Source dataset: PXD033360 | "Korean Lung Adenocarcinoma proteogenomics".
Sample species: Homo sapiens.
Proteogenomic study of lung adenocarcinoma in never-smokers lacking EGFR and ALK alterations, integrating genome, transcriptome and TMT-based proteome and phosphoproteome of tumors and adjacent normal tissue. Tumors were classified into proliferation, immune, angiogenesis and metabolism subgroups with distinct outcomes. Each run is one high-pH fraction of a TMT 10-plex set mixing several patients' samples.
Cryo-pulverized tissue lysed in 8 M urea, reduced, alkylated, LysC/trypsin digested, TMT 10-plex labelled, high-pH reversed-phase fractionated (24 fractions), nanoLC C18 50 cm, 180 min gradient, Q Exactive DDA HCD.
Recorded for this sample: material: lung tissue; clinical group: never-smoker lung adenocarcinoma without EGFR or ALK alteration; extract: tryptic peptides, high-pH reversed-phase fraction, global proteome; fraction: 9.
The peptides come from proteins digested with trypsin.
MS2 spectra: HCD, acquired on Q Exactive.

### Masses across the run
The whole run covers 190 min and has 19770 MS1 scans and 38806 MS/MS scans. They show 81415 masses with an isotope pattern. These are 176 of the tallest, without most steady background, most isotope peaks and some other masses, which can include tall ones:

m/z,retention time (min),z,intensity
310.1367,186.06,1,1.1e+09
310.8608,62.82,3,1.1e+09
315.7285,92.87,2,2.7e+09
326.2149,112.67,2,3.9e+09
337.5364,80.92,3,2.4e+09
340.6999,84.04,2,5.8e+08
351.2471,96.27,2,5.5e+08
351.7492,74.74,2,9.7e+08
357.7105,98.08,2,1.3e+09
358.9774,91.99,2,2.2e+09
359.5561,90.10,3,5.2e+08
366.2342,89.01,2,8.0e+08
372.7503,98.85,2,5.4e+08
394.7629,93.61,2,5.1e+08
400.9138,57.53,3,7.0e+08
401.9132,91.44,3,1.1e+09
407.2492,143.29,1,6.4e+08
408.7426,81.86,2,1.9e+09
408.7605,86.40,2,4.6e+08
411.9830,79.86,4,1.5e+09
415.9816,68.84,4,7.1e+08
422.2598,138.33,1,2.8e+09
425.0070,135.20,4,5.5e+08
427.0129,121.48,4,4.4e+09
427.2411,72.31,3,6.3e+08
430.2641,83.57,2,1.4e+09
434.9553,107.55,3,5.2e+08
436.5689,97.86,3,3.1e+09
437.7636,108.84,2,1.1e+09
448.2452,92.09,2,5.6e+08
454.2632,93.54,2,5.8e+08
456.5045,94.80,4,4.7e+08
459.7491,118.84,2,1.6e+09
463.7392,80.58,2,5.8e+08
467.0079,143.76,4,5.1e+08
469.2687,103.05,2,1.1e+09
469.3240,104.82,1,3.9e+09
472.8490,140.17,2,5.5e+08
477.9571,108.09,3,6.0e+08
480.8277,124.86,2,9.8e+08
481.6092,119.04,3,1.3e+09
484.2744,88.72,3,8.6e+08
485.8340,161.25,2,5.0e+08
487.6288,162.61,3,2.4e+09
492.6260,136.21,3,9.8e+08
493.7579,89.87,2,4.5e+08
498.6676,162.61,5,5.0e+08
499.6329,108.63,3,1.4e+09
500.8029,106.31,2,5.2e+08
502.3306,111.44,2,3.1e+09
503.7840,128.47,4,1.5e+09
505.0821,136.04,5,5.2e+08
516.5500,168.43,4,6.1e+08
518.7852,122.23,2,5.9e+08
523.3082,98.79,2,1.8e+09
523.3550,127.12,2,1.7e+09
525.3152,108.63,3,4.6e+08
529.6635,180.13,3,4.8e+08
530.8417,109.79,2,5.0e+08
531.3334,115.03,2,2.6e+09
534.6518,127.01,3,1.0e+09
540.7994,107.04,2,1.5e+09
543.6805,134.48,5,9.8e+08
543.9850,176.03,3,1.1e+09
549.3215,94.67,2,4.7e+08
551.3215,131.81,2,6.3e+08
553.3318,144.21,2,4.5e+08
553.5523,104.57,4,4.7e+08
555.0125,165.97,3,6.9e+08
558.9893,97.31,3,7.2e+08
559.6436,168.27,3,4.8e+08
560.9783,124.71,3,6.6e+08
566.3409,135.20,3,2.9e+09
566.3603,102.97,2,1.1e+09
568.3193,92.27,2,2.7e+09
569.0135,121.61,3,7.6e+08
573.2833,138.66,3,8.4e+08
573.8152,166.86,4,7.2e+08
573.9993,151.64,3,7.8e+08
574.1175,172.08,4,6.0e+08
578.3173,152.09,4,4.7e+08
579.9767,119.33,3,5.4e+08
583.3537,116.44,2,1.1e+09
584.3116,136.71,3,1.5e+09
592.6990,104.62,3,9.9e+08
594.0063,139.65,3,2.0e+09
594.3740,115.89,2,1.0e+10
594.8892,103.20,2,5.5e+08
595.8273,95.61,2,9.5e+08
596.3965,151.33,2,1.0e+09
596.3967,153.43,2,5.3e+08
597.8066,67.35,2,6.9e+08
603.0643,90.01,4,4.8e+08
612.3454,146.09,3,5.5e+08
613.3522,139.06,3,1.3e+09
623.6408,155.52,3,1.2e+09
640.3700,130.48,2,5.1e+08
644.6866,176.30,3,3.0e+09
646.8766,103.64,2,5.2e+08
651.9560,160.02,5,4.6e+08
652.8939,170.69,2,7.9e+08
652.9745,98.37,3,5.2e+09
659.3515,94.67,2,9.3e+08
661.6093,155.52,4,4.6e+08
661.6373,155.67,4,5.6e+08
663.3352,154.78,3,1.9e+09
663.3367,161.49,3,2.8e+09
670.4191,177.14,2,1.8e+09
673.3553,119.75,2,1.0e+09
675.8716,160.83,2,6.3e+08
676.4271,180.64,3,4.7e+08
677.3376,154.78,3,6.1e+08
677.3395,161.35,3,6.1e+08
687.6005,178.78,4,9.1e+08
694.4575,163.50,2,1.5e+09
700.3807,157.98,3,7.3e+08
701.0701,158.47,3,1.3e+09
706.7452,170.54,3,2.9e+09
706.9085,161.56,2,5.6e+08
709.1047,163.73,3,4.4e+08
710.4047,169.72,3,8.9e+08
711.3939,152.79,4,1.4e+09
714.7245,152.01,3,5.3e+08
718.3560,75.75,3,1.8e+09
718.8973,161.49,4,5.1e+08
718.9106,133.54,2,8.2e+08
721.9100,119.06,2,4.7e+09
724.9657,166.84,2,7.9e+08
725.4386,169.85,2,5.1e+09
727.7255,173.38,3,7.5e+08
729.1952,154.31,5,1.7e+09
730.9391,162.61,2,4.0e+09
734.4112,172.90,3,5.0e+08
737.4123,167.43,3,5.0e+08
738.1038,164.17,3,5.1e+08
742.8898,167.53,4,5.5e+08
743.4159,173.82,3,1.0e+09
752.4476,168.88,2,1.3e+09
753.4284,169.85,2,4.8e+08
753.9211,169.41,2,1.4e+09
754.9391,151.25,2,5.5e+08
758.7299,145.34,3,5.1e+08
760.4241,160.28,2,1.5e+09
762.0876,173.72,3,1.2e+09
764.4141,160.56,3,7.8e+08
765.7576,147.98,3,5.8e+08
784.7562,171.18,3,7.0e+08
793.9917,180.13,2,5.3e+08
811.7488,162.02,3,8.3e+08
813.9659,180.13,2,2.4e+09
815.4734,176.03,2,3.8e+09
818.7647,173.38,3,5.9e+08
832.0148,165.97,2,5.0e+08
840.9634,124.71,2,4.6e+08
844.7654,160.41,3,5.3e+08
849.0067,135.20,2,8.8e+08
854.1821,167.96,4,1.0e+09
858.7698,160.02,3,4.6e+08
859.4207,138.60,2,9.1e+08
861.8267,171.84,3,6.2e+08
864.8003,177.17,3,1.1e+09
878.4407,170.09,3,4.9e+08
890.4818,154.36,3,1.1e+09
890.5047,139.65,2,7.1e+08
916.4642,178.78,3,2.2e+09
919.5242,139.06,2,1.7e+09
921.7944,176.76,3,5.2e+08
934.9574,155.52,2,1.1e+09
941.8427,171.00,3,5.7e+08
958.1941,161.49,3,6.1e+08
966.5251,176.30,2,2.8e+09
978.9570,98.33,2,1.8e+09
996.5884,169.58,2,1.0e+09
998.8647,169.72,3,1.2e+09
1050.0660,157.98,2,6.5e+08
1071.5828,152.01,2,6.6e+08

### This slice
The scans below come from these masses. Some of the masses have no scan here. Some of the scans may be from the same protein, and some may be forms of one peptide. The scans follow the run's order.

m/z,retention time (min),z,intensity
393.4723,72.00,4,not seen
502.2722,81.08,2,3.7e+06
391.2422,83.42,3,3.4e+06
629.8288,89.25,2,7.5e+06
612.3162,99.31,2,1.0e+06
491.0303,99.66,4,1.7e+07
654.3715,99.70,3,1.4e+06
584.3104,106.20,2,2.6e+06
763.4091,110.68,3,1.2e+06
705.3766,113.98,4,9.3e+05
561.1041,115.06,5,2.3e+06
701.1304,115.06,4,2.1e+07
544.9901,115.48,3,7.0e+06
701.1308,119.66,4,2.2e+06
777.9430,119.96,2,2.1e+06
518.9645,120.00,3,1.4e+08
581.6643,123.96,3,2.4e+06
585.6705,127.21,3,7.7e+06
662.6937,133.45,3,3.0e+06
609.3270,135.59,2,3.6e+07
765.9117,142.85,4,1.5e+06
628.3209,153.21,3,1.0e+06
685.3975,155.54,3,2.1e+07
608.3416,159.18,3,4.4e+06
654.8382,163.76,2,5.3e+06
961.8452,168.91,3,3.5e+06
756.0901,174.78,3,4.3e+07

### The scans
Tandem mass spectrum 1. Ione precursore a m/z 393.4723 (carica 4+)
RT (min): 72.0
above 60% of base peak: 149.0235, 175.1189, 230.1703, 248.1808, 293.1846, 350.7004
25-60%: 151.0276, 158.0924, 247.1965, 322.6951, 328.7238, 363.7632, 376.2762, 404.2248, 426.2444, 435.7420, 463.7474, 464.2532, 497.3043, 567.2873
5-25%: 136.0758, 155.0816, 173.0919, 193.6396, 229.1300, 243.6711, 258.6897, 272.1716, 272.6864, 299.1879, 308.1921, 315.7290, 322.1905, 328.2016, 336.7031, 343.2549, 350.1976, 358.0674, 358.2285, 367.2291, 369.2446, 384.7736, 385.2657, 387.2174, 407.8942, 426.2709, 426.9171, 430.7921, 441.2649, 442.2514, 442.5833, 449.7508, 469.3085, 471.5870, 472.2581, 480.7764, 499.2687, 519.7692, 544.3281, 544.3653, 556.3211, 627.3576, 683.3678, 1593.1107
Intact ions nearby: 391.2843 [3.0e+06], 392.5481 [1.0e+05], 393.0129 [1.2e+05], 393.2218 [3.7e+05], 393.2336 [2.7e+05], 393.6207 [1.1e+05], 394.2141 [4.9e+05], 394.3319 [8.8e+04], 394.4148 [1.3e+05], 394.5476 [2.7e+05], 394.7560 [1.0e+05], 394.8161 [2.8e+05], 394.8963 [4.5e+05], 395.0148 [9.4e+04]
Best hit: [TMT6plex]-RGAEGPEAERLR at M+1
Estimated confidence: 99%
Fragment annotation: 158.0924 = y1-17; 175.1189 = y1; 193.6396 = b1^2; 230.1703 = tag ion; 322.1905 = b4^2; 322.6951 = y5^2; 350.7004 = b5^2; 387.2174 = y6^2; 426.2709 = b2-17; 435.7420 = y7^2; 463.7474 = b7^2; 464.2532 = y8^2; 497.3043 = b3-17; 499.2687 = b8^2; 519.7692 = y9-18^2; 556.3211 = y4-17; 627.3576 = y5-17; 683.3678 = b5-17

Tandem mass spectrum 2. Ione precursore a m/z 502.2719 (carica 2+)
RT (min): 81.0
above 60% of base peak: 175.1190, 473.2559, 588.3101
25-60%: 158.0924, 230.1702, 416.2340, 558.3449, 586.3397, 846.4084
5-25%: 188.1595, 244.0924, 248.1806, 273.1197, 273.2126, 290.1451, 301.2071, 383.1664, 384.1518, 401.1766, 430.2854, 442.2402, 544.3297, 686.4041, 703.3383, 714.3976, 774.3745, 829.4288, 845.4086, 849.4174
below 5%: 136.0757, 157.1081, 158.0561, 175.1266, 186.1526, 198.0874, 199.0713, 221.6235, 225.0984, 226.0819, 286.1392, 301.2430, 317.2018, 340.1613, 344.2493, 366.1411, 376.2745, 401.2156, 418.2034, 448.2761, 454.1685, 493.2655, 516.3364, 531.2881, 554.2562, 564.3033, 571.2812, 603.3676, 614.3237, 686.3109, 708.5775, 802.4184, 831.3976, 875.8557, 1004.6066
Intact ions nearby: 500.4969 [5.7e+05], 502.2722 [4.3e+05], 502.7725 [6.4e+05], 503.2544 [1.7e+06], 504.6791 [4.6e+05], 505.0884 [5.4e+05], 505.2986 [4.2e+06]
Best hit: [TMT6plex]-ADGIQDR
Estimated confidence: 99%
Fragment annotation: 157.1081 = y1-18; 158.0924 = y1-17; 175.1190 = y1; 230.1702 = tag ion; 244.0924 = int QD; 273.1197 = y2-17; 273.2126 = a1; 286.1392 = int DGI; 290.1451 = y2; 301.2071 = b1; 401.1766 = y3-17; 416.2340 = b2; 418.2034 = y3; 473.2559 = b3; 493.2655 = precursor-18^2; 531.2881 = y4; 558.3449 = a4; 571.2812 = y5-17; 586.3397 = b4; 588.3101 = y5; 686.3109 = y6-17; 686.4041 = a5; 703.3383 = y6; 714.3976 = b5; 829.4288 = b6

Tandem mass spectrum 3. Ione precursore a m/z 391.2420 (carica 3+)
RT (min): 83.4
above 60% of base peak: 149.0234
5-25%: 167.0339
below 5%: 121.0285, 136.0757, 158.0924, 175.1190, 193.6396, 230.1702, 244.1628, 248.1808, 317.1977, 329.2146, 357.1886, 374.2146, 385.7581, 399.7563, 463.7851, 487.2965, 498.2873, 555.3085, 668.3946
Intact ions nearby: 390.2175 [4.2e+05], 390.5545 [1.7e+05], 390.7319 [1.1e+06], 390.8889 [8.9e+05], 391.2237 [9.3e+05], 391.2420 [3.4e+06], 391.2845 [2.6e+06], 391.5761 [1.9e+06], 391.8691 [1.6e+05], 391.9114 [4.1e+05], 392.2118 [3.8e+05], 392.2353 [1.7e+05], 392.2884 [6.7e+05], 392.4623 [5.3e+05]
Best hit: [TMT6plex]-REGLIQAR
Estimated confidence: 99%
Fragment annotation: 158.0924 = y1-17; 175.1190 = y1; 193.6396 = b1^2; 230.1702 = tag ion; 357.1886 = y3-17; 374.2146 = y3; 399.7563 = b5^2; 463.7851 = b6^2; 487.2965 = y4; 498.2873 = b2-17; 555.3085 = b3-17; 668.3946 = b4-17

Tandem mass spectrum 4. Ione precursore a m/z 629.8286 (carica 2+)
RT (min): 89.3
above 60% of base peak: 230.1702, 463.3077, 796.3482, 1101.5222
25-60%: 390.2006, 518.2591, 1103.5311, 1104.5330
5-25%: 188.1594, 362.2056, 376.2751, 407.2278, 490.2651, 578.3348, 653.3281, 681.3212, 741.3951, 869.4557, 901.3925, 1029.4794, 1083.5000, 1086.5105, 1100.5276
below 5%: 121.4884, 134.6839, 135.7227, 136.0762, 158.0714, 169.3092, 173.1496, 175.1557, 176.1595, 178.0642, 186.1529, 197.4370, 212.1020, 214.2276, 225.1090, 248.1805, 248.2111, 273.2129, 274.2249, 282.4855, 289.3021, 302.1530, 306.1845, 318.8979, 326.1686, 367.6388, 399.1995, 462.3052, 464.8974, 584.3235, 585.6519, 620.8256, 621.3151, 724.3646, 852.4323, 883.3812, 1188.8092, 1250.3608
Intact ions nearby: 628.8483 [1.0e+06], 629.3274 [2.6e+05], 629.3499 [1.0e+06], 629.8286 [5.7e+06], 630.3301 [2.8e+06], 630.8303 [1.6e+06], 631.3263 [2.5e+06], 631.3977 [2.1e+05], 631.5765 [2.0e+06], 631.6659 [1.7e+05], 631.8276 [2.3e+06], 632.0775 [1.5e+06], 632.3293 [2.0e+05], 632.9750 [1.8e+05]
Best hit: [TMT6plex]-C[Carbamidomethyl]GFSDSK[TMT6plex]
Estimated confidence: 80%
Other possibilities: anything else (20%)
Fragment annotation: 230.1702 = tag ion; 362.2056 = a1; 376.2751 = y1; 390.2006 = b1; 463.3077 = y2; 578.3348 = y3; 620.8256 = precursor-18^2; 621.3151 = precursor-17^2; 653.3281 = a4; 681.3212 = b4; 796.3482 = b5; 852.4323 = y6-17; 869.4557 = y6; 883.3812 = b6

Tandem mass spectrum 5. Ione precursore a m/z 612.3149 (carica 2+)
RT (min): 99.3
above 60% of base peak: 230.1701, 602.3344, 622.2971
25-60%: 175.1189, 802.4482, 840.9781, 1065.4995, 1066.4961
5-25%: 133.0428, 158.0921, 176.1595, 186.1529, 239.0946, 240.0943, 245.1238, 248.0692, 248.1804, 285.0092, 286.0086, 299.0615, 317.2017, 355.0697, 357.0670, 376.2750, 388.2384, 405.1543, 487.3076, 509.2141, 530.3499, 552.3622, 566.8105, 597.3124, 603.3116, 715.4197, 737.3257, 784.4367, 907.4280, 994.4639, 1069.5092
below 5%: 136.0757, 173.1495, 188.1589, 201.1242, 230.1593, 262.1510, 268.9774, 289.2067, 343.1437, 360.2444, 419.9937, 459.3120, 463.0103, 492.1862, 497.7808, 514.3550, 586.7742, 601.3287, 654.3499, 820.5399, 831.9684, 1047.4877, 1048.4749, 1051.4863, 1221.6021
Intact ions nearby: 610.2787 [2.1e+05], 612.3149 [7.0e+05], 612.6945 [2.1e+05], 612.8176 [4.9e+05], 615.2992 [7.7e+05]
Best hit: [TMT6plex]-SAVDLSC[Carbamidomethyl]SR
Estimated confidence: 99%
Fragment annotation: 133.0428 = immonium C(cam); 158.0921 = y1-17; 175.1189 = y1; 201.1242 = int LS; 230.1701 = tag ion; 245.1238 = y2-17; 248.0692 = int SC[Carbamidomethyl]; 262.1510 = y2; 289.2067 = a1; 317.2017 = b1; 360.2444 = a2; 388.2384 = b2; 405.1543 = y3-17; 459.3120 = a3; 487.3076 = b3; 492.1862 = y4-17; 509.2141 = y4; 602.3344 = b4; 603.3116 = precursor-18^2; 622.2971 = y5; 715.4197 = b5; 737.3257 = y6; 784.4367 = b6-18; 802.4482 = b6; 907.4280 = y8

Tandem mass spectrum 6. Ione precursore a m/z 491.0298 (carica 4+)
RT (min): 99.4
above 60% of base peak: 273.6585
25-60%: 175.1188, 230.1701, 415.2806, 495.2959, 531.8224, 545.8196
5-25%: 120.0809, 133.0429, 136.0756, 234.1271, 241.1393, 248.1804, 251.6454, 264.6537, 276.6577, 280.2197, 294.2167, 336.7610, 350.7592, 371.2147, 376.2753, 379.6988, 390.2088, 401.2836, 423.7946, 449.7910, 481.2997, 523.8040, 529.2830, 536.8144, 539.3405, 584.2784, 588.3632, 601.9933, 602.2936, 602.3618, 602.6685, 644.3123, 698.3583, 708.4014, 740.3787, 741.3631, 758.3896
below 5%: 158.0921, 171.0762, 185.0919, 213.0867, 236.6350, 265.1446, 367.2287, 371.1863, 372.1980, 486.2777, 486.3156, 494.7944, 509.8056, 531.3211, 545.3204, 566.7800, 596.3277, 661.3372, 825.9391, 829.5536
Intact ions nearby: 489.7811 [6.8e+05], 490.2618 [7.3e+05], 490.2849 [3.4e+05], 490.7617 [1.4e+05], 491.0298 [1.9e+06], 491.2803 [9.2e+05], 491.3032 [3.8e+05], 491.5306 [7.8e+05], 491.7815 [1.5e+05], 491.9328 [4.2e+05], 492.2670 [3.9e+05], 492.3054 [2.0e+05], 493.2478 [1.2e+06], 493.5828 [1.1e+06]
Best hit: [TMT6plex]-K[TMT6plex]LEC[Carbamidomethyl]TLPDGTGRR
Estimated confidence: 99%
Fragment annotation: 133.0429 = immonium C(cam); 158.0921 = y1-17; 175.1188 = y1; 185.0919 = int PD-28; 213.0867 = int PD; 230.1701 = tag ion; 236.6350 = y4-17^2; 264.6537 = y5-18^2; 265.1446 = y5-17^2; 273.6585 = y5^2; 294.2167 = b1^2; 350.7592 = b2^2; 371.1863 = y7-17^2; 371.2147 = y3-17; 372.1980 = int GTGR; 379.6988 = y7^2; 415.2806 = b3^2; 495.2959 = b4^2; 529.2830 = y5-17; 536.8144 = b5-18^2; 545.8196 = b5^2; 566.7800 = y10^2; 584.2784 = int PDGTGR; 596.3277 = b12^3; 602.3618 = b6^2; 644.3123 = y6-17; 661.3372 = y6; 708.4014 = b8^2; 740.3787 = y7-18; 741.3631 = y7-17; 758.3896 = y7; 829.5536 = b3

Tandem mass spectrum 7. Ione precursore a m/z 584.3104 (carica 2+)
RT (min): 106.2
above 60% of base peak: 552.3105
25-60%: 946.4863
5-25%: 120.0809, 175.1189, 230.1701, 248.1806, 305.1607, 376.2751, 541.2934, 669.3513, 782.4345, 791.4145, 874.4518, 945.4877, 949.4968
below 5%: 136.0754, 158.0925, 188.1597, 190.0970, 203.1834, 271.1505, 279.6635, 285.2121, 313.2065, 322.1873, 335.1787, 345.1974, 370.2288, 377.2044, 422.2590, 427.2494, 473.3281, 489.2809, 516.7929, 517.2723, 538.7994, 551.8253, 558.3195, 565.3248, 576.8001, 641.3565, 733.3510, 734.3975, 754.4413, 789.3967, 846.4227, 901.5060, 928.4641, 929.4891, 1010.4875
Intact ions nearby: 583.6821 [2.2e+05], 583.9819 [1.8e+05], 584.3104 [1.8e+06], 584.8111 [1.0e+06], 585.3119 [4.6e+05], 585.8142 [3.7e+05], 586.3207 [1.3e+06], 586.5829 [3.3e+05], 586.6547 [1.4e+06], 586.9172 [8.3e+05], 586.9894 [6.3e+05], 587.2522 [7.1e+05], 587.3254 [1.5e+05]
Best hit: [TMT6plex]-M[Oxidation]GGNQLFR
Estimated confidence: 99%
Fragment annotation: 120.0809 = immonium F; 158.0925 = y1-17; 175.1189 = y1; 230.1701 = tag ion; 305.1607 = y2-17; 322.1873 = y2; 370.2288 = b2-64; 377.2044 = b1; 427.2494 = b3-64; 541.2934 = b4-64; 552.3105 = precursor-64^2; 669.3513 = b5-64; 733.3510 = b5; 734.3975 = y6; 782.4345 = b6-64; 791.4145 = y7

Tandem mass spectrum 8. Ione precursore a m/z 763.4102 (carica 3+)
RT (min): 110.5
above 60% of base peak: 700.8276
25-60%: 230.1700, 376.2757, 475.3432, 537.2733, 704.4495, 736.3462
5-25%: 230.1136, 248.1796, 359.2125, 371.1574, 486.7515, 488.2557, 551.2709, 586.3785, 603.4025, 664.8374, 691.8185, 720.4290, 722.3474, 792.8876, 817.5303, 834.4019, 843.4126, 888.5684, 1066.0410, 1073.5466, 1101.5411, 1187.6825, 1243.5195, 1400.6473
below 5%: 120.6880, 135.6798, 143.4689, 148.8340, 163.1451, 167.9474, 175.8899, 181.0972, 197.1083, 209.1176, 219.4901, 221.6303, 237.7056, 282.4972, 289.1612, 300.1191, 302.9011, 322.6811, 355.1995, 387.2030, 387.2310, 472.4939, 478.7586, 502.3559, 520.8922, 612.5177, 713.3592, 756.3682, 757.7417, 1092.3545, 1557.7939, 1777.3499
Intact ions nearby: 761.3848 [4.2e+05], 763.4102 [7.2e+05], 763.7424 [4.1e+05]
Best hit: [TMT6plex]-EEREAQEPSDAITQVK[TMT6plex]
Estimated confidence: 99%
Fragment annotation: 230.1136 = int TQ; 230.1700 = tag ion; 300.1191 = int PSD; 322.6811 = b3^2; 359.2125 = b1; 371.1574 = int PSDA; 376.2757 = y1; 387.2030 = b4^2; 475.3432 = y2; 486.7515 = b6^2; 488.2557 = b2; 551.2709 = b7^2; 586.3785 = y3-17; 603.4025 = y3; 691.8185 = b10-18^2; 700.8276 = b10^2; 704.4495 = y4; 736.3462 = b11^2; 756.3682 = b4-17; 792.8876 = b12^2; 817.5303 = y5; 834.4019 = b13-18^2; 843.4126 = b13^2; 888.5684 = y6; 1073.5466 = a7; 1101.5411 = b7; 1187.6825 = y9; 1400.6473 = b10

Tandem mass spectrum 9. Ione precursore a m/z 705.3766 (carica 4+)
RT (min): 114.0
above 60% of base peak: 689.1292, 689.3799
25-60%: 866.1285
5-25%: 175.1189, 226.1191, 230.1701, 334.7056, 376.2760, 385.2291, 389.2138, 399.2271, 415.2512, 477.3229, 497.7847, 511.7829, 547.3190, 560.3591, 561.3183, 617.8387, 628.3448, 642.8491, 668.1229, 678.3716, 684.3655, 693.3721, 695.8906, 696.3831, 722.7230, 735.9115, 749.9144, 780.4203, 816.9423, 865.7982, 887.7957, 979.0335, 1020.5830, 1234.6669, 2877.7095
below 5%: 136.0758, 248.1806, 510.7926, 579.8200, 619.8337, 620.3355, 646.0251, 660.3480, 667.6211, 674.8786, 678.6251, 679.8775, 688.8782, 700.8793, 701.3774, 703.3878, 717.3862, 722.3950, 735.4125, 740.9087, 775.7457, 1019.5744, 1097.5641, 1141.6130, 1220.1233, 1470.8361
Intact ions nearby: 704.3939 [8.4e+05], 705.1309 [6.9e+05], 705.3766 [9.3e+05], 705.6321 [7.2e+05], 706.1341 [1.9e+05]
Best hit: [TMT6plex]-GQPREPQVYTLPPSREEM[Oxidation]TK[TMT6plex] at M+1
Estimated confidence: 85%
Other possibilities: anything else (15%)
Fragment annotation: 136.0758 = immonium Y; 230.1701 = tag ion; 334.7056 = b4^2; 376.2760 = y1; 399.2271 = b5^2; 415.2512 = b2; 477.3229 = y2; 511.7829 = b7^2; 560.3591 = y3-64; 561.3183 = b8^2; 628.3448 = y9-64^2; 642.8491 = b9^2; 646.0251 = b15^3; 660.3480 = y9^2; 684.3655 = b10-18^2; 689.1292 = precursor-64^4; 689.3799 = precursor-64^4 M+1; 693.3721 = b10^2; 700.8793 = precursor-17^4; 740.9087 = b11-18^2; 749.9144 = b11^2; 780.4203 = b5-17

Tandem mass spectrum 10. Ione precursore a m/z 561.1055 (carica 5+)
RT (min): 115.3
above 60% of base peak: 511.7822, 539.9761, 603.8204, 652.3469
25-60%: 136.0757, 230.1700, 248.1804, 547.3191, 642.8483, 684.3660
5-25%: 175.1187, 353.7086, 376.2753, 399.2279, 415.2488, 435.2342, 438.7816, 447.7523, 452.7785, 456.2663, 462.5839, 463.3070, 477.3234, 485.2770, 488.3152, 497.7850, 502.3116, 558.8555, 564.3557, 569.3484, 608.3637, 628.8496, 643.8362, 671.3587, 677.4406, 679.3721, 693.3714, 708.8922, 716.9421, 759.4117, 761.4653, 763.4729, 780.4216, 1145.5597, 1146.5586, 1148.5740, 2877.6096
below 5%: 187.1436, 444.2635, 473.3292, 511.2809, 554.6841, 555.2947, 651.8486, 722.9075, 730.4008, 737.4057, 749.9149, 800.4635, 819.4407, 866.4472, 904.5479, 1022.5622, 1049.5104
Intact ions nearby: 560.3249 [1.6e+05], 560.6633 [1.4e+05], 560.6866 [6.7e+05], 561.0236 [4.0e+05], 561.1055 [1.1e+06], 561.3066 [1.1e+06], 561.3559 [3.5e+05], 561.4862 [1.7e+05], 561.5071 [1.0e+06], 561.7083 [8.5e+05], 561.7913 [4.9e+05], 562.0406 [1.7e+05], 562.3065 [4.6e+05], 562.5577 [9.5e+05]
Best hit: [TMT6plex]-GQPREPQVYTLPPSREEMTK[TMT6plex]
Estimated confidence: 98%
Fragment annotation: 136.0757 = immonium Y; 230.1700 = tag ion; 376.2753 = y1; 399.2279 = b5^2; 415.2488 = b2; 435.2342 = y9^3; 447.7523 = b6^2; 477.3234 = y2; 511.7822 = b7^2; 555.2947 = y7^2; 603.8204 = y8^2; 608.3637 = y3; 642.8483 = b9^2; 643.8362 = y9-17^2; 652.3469 = y9^2; 684.3660 = b10-18^2; 693.3714 = b10^2; 708.8922 = y10^2; 737.4057 = y4; 749.9149 = b11^2; 759.4117 = y11^2; 780.4216 = b5-17; 866.4472 = y5; 1022.5622 = b7

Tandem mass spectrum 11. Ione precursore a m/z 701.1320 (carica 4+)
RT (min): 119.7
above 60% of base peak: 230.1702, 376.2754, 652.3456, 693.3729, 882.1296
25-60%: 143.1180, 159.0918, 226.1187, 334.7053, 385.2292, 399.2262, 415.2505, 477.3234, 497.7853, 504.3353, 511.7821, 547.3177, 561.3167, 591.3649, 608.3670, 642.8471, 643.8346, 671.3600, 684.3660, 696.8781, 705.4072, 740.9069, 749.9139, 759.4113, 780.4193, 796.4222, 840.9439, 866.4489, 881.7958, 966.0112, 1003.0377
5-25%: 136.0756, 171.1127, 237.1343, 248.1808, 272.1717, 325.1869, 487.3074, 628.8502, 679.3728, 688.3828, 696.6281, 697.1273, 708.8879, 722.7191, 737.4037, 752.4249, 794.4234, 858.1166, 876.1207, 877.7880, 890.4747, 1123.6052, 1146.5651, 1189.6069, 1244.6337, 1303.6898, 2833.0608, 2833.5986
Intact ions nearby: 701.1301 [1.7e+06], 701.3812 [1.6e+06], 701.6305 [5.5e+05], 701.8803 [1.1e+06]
Same neutral mass as scan 10, in a different charge state, but 4 min later. Recurring here: that scan's y1, y2, y3, y4, y5, y9^2, y10^2 and y11^2.
Best hit: [TMT6plex]-GQPREPQVYTLPPSREEMTK[TMT6plex]
Estimated confidence: 99%
Fragment annotation: 136.0756 = immonium Y; 226.1187 = int QP; 230.1702 = tag ion; 325.1869 = int PQV; 334.7053 = b4^2; 376.2754 = y1; 399.2262 = b5^2; 415.2505 = b2; 477.3234 = y2; 511.7821 = b7^2; 561.3167 = b8^2; 608.3670 = y3; 642.8471 = b9^2; 643.8346 = y9-17^2; 652.3456 = y9^2; 684.3660 = b10-18^2; 693.3729 = b10^2; 696.6281 = precursor-18^4; 696.8781 = precursor-17^4; 697.1273 = precursor-17^4 M+1; 708.8879 = y10^2; 737.4037 = y4; 740.9069 = b11-18^2; 749.9139 = b11^2; 759.4113 = y11^2; 780.4193 = b5-17; 796.4222 = y18^3; 840.9439 = y12^2; 866.4489 = y5; 890.4747 = b14^2; 1003.0377 = y15^2; 1189.6069 = y8-17; 1303.6898 = y9

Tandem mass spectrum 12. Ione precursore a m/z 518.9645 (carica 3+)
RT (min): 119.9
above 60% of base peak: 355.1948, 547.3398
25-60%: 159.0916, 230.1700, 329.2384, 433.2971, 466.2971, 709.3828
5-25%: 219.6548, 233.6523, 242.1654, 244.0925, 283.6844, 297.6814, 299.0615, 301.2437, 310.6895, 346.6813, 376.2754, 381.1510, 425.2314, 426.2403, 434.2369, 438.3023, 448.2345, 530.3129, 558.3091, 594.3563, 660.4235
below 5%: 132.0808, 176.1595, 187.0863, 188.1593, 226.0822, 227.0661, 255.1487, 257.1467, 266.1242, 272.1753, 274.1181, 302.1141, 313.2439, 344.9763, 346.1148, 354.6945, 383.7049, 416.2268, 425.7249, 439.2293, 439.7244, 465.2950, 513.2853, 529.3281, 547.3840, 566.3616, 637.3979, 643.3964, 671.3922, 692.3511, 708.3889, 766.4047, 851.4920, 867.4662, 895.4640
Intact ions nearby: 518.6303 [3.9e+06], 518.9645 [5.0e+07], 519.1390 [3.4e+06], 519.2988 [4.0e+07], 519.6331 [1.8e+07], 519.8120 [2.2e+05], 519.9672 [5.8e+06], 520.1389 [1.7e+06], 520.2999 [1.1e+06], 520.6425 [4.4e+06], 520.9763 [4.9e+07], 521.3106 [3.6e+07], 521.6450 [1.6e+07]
Best hit: [TMT6plex]-VHQDWLNGK[TMT6plex]
Estimated confidence: 99%
Fragment annotation: 159.0916 = immonium W; 230.1700 = tag ion; 233.6523 = b2^2; 244.0925 = int QD; 266.1242 = int HQ; 274.1181 = int DW-28; 297.6814 = b3^2; 301.2437 = a1; 302.1141 = int DW; 329.2384 = b1; 346.6813 = b4-17^2; 355.1948 = b4^2; 376.2754 = y1; 381.1510 = int HQD; 433.2971 = y2; 438.3023 = a2; 439.2293 = b5-18^2; 439.7244 = b5-17^2; 448.2345 = b5^2; 466.2971 = b2; 513.2853 = precursor-17^3; 529.3281 = y3-18; 530.3129 = y3-17; 547.3398 = y3; 566.3616 = a3; 594.3563 = b3; 643.3964 = y4-17; 660.4235 = y4; 692.3511 = b4-17; 709.3828 = b4; 867.4662 = a5; 895.4640 = b5

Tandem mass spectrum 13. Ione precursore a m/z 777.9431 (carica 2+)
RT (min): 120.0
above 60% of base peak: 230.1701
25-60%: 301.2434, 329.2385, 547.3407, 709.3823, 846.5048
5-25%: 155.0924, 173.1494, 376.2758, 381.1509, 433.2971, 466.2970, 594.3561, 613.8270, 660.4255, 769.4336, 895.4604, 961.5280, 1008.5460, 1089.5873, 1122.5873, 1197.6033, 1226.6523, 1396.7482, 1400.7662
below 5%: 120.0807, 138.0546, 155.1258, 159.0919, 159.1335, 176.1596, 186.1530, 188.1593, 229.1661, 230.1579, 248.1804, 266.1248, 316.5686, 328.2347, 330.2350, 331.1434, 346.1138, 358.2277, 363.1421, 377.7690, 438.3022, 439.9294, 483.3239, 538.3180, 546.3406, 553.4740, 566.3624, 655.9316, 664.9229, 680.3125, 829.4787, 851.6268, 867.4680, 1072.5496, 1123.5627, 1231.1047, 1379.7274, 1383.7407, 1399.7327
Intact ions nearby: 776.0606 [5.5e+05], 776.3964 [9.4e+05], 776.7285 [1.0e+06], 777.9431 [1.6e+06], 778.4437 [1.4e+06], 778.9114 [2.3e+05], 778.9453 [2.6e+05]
Same neutral mass as scan 12, at another charge and at about the same time. The peaks in common include scan 12's b2, b3, b4, b5, y1, y2, y3 and y4.
Best hit: [TMT6plex]-VHQDWLNGK[TMT6plex]
Estimated confidence: 99%
Fragment annotation: 159.0919 = immonium W; 230.1701 = tag ion; 266.1248 = int HQ; 301.2434 = a1; 329.2385 = b1; 376.2758 = y1; 381.1509 = int HQD; 433.2971 = y2; 438.3022 = a2; 466.2970 = b2; 547.3407 = y3; 566.3624 = a3; 594.3561 = b3; 613.8270 = y8^2; 660.4255 = y4; 709.3823 = b4; 769.4336 = precursor-17^2; 829.4787 = y5-17; 846.5048 = y5; 867.4680 = a5; 895.4604 = b5; 961.5280 = y6; 1008.5460 = b6; 1089.5873 = y7; 1122.5873 = b7; 1226.6523 = y8

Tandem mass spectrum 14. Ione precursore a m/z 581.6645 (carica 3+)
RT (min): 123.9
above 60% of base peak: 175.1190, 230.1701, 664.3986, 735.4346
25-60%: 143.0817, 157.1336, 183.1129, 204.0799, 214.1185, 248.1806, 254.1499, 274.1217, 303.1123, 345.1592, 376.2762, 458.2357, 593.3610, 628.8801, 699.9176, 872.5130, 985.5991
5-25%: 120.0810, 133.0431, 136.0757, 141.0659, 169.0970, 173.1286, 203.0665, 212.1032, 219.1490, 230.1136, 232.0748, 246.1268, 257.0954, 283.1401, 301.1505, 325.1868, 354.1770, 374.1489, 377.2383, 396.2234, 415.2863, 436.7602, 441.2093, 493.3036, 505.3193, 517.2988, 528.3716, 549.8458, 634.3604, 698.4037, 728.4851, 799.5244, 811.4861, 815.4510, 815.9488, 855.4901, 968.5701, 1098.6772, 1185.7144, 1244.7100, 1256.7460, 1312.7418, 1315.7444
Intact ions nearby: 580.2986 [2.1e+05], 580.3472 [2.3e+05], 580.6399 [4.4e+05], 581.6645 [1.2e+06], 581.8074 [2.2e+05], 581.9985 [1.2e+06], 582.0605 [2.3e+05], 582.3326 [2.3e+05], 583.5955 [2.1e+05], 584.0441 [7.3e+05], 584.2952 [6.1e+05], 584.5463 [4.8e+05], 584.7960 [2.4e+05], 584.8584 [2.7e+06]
Best hit: LC[Carbamidomethyl]AAAASILGK[TMT6plex]PADR
Estimated confidence: 99%
Fragment annotation: 133.0431 = immonium C(cam); 143.0817 = int AA; 169.0970 = int PA; 175.1190 = y1; 204.0799 = int C[Carbamidomethyl]A-28; 212.1032 = int AAS-18; 214.1185 = int AAA; 230.1136 = int AAS; 230.1701 = tag ion; 232.0748 = int C[Carbamidomethyl]A; 246.1268 = a2; 274.1217 = b2; 301.1505 = int AAAS; 303.1123 = int C[Carbamidomethyl]AA; 345.1592 = b3; 374.1489 = int C[Carbamidomethyl]AAA; 415.2863 = int GK[TMT6plex]; 436.7602 = y6^2; 441.2093 = y4-17; 458.2357 = y4; 493.3036 = y7^2; 528.3716 = int LGK[TMT6plex]; 549.8458 = y8^2; 593.3610 = y9^2; 628.8801 = y10^2; 664.3986 = y11^2; 699.9176 = y12^2; 735.4346 = y13^2; 815.4510 = y14^2; 815.9488 = y14^2 M+1; 855.4901 = y6-17; 872.5130 = y6; 968.5701 = y7-17; 985.5991 = y7; 1098.6772 = y8; 1185.7144 = y9; 1256.7460 = y10

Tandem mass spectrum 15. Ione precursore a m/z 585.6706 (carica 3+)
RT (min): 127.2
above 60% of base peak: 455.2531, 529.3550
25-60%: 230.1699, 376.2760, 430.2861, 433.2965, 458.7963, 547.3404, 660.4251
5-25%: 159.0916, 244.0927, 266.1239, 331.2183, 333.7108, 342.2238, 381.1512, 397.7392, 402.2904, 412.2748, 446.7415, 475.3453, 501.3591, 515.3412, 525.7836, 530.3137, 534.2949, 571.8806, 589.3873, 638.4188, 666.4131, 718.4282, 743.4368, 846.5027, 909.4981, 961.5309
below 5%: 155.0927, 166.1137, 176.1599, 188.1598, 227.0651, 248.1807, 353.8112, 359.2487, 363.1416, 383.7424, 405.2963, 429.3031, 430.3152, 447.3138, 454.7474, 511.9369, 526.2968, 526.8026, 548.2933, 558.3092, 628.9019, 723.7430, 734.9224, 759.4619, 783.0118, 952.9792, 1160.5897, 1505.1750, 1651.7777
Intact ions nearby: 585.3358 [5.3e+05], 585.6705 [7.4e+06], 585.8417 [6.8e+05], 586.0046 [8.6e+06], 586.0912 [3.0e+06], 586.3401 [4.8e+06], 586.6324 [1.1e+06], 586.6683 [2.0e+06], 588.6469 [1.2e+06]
Compared with scan 12, the neutral mass is about 200.12 Da heavier. Recurring here: scan 12's y1, y2, y3 and y4. Shifted by that mass, divided by the ion's charge: that scan's b1 to 529.3550 (b3 here), b2 to 666.4131 (b4 here), b2^2 to 333.7108 (b4^2 here), b3^2 to 397.7392 (b5^2 here), b4 to 909.4981 (b6 here).
Best hit: [TMT6plex]-TVVHQDWLNGK[TMT6plex]
Estimated confidence: 99%
Fragment annotation: 159.0916 = immonium W; 230.1699 = tag ion; 244.0927 = int QD; 266.1239 = int HQ; 331.2183 = b1; 333.7108 = b4^2; 359.2487 = y1-17; 376.2760 = y1; 381.1512 = int HQD; 397.7392 = b5^2; 402.2904 = a2; 412.2748 = b2-18; 430.2861 = b2; 433.2965 = y2; 446.7415 = b6-17^2; 455.2531 = b6^2; 501.3591 = a3; 529.3550 = b3; 530.3137 = y3-17; 547.3404 = y3; 548.2933 = b7^2; 638.4188 = a4; 660.4251 = y4; 666.4131 = b4; 846.5027 = y5; 909.4981 = b6; 961.5309 = y6

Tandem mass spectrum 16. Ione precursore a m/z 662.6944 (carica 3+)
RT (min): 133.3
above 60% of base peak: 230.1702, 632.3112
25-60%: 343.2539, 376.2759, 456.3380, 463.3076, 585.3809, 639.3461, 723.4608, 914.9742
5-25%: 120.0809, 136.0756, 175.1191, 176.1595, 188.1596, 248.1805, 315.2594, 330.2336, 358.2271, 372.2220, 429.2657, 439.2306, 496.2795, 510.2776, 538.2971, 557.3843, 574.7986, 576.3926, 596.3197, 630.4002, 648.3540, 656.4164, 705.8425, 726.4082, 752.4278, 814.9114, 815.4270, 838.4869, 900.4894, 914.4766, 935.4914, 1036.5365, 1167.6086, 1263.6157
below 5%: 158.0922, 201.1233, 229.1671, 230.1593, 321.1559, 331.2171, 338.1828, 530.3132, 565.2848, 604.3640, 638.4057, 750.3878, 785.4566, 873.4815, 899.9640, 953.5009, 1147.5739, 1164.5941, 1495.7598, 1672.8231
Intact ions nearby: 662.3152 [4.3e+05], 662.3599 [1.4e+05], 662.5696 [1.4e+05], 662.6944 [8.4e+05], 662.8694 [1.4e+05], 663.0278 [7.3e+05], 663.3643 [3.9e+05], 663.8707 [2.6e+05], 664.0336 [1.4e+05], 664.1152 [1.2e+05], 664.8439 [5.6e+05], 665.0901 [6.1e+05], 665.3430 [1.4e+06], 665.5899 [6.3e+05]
Best hit: [TMT6plex]-QATGRFEEDFISK[TMT6plex]
Estimated confidence: 99%
Fragment annotation: 120.0809 = immonium F; 230.1702 = tag ion; 330.2336 = a1; 358.2271 = b1; 372.2220 = b5^2; 376.2759 = y1; 429.2657 = b2; 463.3076 = y2; 510.2776 = b7^2; 530.3132 = b3; 574.7986 = b8^2; 576.3926 = y3; 632.3112 = b9^2; 705.8425 = b10^2; 723.4608 = y4; 726.4082 = b5-17; 838.4869 = y5; 873.4815 = b6-17; 1263.6157 = b9

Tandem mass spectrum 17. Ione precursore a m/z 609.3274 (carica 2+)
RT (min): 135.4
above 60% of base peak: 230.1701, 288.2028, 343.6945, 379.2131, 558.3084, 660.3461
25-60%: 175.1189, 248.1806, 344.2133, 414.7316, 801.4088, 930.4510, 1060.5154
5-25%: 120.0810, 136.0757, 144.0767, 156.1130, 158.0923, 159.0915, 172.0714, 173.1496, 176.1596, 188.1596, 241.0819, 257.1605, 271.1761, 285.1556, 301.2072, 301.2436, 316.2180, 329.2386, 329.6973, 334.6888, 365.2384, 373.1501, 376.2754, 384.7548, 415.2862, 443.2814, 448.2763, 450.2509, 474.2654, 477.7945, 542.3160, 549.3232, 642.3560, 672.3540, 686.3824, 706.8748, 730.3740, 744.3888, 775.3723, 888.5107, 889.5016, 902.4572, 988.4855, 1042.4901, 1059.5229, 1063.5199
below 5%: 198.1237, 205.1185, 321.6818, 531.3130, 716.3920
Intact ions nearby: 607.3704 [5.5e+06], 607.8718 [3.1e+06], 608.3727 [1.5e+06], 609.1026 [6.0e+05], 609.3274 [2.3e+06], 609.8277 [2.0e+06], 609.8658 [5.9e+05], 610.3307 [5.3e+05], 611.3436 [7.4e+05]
Best hit: [TMT6plex]-NVDWGEIR
Estimated confidence: 99%
Fragment annotation: 158.0923 = y1-17; 159.0915 = immonium W; 175.1189 = y1; 230.1701 = tag ion; 271.1761 = y2-17; 288.2028 = y2; 316.2180 = a1; 344.2133 = b1; 373.1501 = int WGE; 415.2862 = a2; 443.2814 = b2; 474.2654 = y4; 558.3084 = b3; 660.3461 = y5; 716.3920 = a4; 744.3888 = b4; 775.3723 = y6; 801.4088 = b5; 902.4572 = a6; 930.4510 = b6

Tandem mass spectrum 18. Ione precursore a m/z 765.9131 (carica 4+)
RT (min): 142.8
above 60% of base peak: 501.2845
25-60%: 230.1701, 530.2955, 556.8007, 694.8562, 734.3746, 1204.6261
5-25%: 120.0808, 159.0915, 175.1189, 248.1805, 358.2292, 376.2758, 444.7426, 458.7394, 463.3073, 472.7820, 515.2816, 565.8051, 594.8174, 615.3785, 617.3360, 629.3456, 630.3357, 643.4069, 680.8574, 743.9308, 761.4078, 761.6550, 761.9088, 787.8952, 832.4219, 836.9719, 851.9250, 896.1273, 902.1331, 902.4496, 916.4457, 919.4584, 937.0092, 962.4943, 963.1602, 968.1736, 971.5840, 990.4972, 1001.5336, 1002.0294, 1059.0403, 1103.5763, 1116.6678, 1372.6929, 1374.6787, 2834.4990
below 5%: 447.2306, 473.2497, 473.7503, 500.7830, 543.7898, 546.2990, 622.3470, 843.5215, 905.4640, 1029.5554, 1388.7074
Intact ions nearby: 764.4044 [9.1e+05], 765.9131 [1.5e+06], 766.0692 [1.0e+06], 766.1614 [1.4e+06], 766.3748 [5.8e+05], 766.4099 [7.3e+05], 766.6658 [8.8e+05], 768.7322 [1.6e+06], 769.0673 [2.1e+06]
Best hit: [TMT6plex]-QNK[TMT6plex]DDEAEWQELQQSIQRK[TMT6plex]
Estimated confidence: 99%
Fragment annotation: 159.0915 = immonium W; 230.1701 = tag ion; 358.2292 = b1; 376.2758 = y1; 472.7820 = b4^2; 530.2955 = b5^2; 594.8174 = b6^2; 615.3785 = y8^2; 630.3357 = b7^2; 643.4069 = y3-17; 694.8562 = b8^2; 743.9308 = y10^2; 761.4078 = precursor-18^4; 761.6550 = precursor-17^4; 761.9088 = precursor-17^4 M+1; 787.8952 = b9^2; 836.9719 = y11^2; 843.5215 = y5-17; 851.9250 = b10^2; 916.4457 = b11^2; 937.0092 = y13^2; 971.5840 = y6-17; 1001.5336 = y14^2; 1002.0294 = y14^2 M+1; 1059.0403 = y15^2; 1116.6678 = y7; 1388.7074 = b8

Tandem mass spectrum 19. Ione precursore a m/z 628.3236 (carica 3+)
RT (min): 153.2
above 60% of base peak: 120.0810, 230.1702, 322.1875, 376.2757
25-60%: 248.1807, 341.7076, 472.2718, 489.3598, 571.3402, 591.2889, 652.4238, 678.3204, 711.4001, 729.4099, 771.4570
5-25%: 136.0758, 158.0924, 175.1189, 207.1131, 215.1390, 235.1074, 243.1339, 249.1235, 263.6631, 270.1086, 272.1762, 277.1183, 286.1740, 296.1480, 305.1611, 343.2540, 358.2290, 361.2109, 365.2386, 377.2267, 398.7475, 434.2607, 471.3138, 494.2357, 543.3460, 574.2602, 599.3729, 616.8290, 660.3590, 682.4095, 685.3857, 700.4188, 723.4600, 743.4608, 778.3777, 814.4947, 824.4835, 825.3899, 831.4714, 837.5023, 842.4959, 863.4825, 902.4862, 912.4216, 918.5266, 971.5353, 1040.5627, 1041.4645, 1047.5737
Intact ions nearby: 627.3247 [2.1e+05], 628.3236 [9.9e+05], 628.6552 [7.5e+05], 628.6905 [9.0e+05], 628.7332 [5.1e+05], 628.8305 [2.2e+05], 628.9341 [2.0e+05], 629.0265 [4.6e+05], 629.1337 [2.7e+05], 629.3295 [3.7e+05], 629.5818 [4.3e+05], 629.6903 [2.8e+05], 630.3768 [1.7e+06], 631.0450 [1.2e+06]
Best hit: [TMT6plex]-QNVGTLESFSPGDFR
Estimated confidence: 99%
Fragment annotation: 120.0810 = immonium F; 158.0924 = y1-17; 175.1189 = y1; 207.1131 = int SF-28; 215.1390 = int TL; 230.1702 = tag ion; 235.1074 = int SF; 243.1339 = int LE; 270.1086 = int PGD; 296.1480 = y5^2; 305.1611 = y2-17; 322.1875 = y2; 358.2290 = b1; 472.2718 = b2; 494.2357 = y4; 543.3460 = a3; 571.3402 = b3; 574.2602 = y5-17; 591.2889 = y5; 678.3204 = y6; 711.4001 = b5-18; 729.4099 = b5; 814.4947 = a6; 824.4835 = b6-18; 825.3899 = y7; 842.4959 = b6; 912.4216 = y8; 971.5353 = b7; 1040.5627 = b8-18; 1041.4645 = y9

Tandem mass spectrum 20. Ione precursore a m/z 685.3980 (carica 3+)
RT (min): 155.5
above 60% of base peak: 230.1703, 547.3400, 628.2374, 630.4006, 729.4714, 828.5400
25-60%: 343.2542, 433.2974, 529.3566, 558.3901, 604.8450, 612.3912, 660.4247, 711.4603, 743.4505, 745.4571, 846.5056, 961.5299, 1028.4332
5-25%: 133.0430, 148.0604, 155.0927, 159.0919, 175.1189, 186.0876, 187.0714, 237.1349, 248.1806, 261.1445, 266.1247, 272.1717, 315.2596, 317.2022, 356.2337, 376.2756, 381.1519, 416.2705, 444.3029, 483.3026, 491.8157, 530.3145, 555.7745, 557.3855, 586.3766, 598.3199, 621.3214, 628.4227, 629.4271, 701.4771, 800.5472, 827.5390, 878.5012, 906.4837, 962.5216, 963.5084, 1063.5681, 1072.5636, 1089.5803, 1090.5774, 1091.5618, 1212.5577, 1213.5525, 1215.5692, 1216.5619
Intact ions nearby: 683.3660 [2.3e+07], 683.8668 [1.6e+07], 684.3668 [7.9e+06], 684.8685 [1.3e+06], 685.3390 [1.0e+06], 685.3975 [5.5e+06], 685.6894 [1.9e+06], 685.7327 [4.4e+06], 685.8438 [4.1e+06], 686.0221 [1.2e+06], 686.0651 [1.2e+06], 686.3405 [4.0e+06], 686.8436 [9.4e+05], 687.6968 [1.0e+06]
Relative to scan 15, this peptide measures about 299.18 Da heavier. Recurring here: scan 15's y1, y2, y3, y4, y5 and y6. Moved by the same mass, divided by the ion's charge: scan 15's b1 to 630.4006 (b4 here), b2 to 729.4714 (b5 here), b3 to 828.5400 (b6 here), b4^2 to 483.3026 (b7^2 here), b6^2 to 604.8450 (b9^2 here).
Best hit: [TMT6plex]-SVLTVVHQDWLNGK[TMT6plex]
Estimated confidence: 99%
Fragment annotation: 159.0919 = immonium W; 230.1703 = tag ion; 237.1349 = int VH; 266.1247 = int HQ; 317.2022 = b1; 376.2756 = y1; 381.1519 = int HQD; 416.2705 = b2; 433.2974 = y2; 483.3026 = b7^2; 529.3566 = b3; 530.3145 = y3-17; 547.3400 = y3; 604.8450 = b9^2; 612.3912 = b4-18; 630.4006 = b4; 660.4247 = y4; 701.4771 = a5; 711.4603 = b5-18; 729.4714 = b5; 800.5472 = a6; 828.5400 = b6; 846.5056 = y5; 961.5299 = y6; 1072.5636 = y7-17; 1089.5803 = y7; 1090.5774 = y7 M+1

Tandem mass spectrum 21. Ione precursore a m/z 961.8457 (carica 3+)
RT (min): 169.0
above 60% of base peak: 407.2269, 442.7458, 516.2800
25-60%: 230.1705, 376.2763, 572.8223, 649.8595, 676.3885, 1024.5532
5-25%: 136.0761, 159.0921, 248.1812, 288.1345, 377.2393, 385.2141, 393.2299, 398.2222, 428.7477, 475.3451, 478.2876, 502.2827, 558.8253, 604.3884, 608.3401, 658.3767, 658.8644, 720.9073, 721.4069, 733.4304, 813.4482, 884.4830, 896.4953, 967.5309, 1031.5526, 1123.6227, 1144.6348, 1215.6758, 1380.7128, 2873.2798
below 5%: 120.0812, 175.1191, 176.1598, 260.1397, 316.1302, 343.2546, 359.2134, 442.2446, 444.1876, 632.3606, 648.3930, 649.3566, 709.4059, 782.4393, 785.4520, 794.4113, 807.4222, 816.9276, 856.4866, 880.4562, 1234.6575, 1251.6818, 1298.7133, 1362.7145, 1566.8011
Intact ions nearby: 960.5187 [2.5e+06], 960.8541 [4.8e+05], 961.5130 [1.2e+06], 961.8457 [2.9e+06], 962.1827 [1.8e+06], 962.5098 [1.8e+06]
Best hit: [TMT6plex]-FTPTHAFLATWEQVGAYEEVK[TMT6plex] at M+1
Estimated confidence: 99%
Fragment annotation: 120.0812 = immonium F; 136.0761 = immonium Y; 159.0921 = immonium W; 230.1705 = tag ion; 260.1397 = int TW-28; 288.1345 = int TW; 316.1302 = int WE; 376.2763 = y1; 377.2393 = b1; 398.2222 = b5-18^2; 407.2269 = b5^2; 442.7458 = b6^2; 444.1876 = int WEQ; 475.3451 = y2; 478.2876 = b2; 516.2800 = b7^2; 572.8223 = b8^2; 604.3884 = y3; 608.3401 = b9^2; 648.3930 = a4; 649.8595 = b10-18^2; 658.3767 = b4-18; 658.8644 = b10^2; 676.3885 = b4; 733.4304 = y4; 785.4520 = a5; 807.4222 = b12-18^2; 813.4482 = b5; 856.4866 = a6; 880.4562 = b13^2; 884.4830 = b6; 896.4953 = y5; 967.5309 = y6; 1024.5532 = y7; 1031.5526 = b7; 1123.6227 = y8; 1144.6348 = b8; 1215.6758 = b9; 1234.6575 = y9-17; 1251.6818 = y9; 1298.7133 = b10-18; 1362.7145 = y10-18; 1380.7128 = y10; 1566.8011 = y11

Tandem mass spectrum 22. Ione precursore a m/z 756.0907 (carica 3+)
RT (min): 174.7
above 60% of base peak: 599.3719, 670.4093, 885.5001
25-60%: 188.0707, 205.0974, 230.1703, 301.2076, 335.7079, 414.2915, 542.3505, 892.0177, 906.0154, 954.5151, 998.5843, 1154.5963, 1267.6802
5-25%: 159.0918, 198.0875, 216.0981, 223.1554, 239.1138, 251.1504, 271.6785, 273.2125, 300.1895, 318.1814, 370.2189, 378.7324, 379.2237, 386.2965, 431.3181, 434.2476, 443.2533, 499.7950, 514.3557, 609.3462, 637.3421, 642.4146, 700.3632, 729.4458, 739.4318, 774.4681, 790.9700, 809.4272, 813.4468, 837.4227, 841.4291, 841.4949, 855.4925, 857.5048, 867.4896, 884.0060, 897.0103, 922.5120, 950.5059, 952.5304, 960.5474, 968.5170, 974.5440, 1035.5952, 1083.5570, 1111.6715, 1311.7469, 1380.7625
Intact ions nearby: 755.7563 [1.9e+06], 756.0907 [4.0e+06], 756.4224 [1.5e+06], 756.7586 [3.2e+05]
Best hit: [TMT6plex]-ALQGASQIIAEIRETHLW at M+1
Estimated confidence: 99%
Fragment annotation: 159.0918 = immonium W; 198.0875 = int SQ-18; 205.0974 = y1; 216.0981 = int SQ; 223.1554 = int HL-28; 230.1703 = tag ion; 239.1138 = int TH; 251.1504 = int HL; 273.2125 = a1; 301.2076 = b1; 318.1814 = y2; 386.2965 = a2; 414.2915 = b2; 514.3557 = a3; 542.3505 = b3; 599.3719 = b4; 642.4146 = a5; 670.4093 = b5; 739.4318 = b6-18; 790.9700 = b13^2; 841.4291 = y6; 855.4925 = b14^2; 857.5048 = a7; 867.4896 = b7-18; 885.5001 = b7; 897.0103 = b15-18^2; 906.0154 = b15^2; 954.5151 = y7; 974.5440 = b16^2; 998.5843 = b8; 1083.5570 = y8; 1111.6715 = b9; 1154.5963 = y9; 1267.6802 = y10; 1311.7469 = b11; 1380.7625 = y11

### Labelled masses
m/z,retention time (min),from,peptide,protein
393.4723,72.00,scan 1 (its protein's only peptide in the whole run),[TMT6plex]-RGAEGPEAERLR at M+1,PKP3 (rests on one peptide)
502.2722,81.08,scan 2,[TMT6plex]-ADGIQDR,SNX18
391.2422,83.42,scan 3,[TMT6plex]-REGLIQAR,GALNT7
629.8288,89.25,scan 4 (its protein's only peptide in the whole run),[TMT6plex]-C[Carbamidomethyl]GFSDSK[TMT6plex] (uncertain),"NIPBL, if the peptide is right (rests on one peptide)"
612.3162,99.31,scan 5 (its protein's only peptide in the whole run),[TMT6plex]-SAVDLSC[Carbamidomethyl]SR,PKP3 (rests on one peptide)
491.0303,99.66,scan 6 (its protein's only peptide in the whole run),[TMT6plex]-K[TMT6plex]LEC[Carbamidomethyl]TLPDGTGRR,NID2 (rests on one peptide)
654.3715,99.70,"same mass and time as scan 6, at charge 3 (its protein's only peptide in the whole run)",[TMT6plex]-K[TMT6plex]LEC[Carbamidomethyl]TLPDGTGRR,NID2 (rests on one peptide)
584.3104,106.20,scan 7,[TMT6plex]-M[Oxidation]GGNQLFR,GALNT7
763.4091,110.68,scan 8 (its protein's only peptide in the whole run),[TMT6plex]-EEREAQEPSDAITQVK[TMT6plex],ARFGEF3 (rests on one peptide)
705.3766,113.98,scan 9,[TMT6plex]-GQPREPQVYTLPPSREEM[Oxidation]TK[TMT6plex] at M+1,IGHG2 (or a close relative)
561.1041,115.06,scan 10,[TMT6plex]-GQPREPQVYTLPPSREEMTK[TMT6plex],IGHG2 (or a close relative)
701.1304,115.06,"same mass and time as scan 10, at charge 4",[TMT6plex]-GQPREPQVYTLPPSREEMTK[TMT6plex],IGHG2 (or a close relative)
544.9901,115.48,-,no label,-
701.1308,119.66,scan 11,[TMT6plex]-GQPREPQVYTLPPSREEMTK[TMT6plex],IGHG2 (or a close relative)
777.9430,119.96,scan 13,[TMT6plex]-VHQDWLNGK[TMT6plex],IGHG2
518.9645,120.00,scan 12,[TMT6plex]-VHQDWLNGK[TMT6plex],IGHG2
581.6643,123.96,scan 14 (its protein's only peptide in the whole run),LC[Carbamidomethyl]AAAASILGK[TMT6plex]PADR,DDT (or a close relative) (rests on one peptide)
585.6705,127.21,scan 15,[TMT6plex]-TVVHQDWLNGK[TMT6plex],IGHG2
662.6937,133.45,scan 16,[TMT6plex]-QATGRFEEDFISK[TMT6plex],SNX18 (or a close relative)
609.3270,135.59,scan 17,[TMT6plex]-NVDWGEIR,GALNT7
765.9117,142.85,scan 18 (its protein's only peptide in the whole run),[TMT6plex]-QNK[TMT6plex]DDEAEWQELQQSIQRK[TMT6plex],SEC63 (rests on one peptide)
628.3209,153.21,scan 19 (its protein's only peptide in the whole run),[TMT6plex]-QNVGTLESFSPGDFR,AFTPH (rests on one peptide)
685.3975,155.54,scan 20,[TMT6plex]-SVLTVVHQDWLNGK[TMT6plex],IGHG2
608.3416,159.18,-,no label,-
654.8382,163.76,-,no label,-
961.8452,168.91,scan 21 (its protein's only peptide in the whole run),[TMT6plex]-FTPTHAFLATWEQVGAYEEVK[TMT6plex] at M+1,NID2 (rests on one peptide)
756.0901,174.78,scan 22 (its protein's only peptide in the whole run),[TMT6plex]-ALQGASQIIAEIRETHLW at M+1,DNM1L (rests on one peptide)

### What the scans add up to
- Scans 1 and 5: 2 peptides of Plakophilin-3 (PKP3, Q9Y446). These scans cover residues 31-42 and 123-131 of its 797 residues.
- Scans 2 and 16: 2 peptides of Isoform 2 of Sorting nexin-18 (SNX18, Q96RF0-2). These scans cover residues 339-351 and 563-569 of its 624 residues. 1 of the peptides could also come from a close relative.
- Scans 3, 7 and 17: 3 peptides of N-acetylgalactosaminyltransferase 7 (GALNT7, Q86SF2). These scans cover residues 277-284, 531-538 and 565-572 of its 657 residues.
- Scans 6 and 21: 2 peptides of Nidogen-2 (NID2, Q14112). These scans cover residues 150-170 and 1297-1309 of its 1375 residues.
- Scans 9, 10, 11, 12, 13, 15 and 20: 4 peptides of Immunoglobulin heavy constant gamma 2 (IGHG2, P01859). These scans cover residues 183-196 and 220-239 of its 395 residues. 1 of the peptides could also come from a close relative.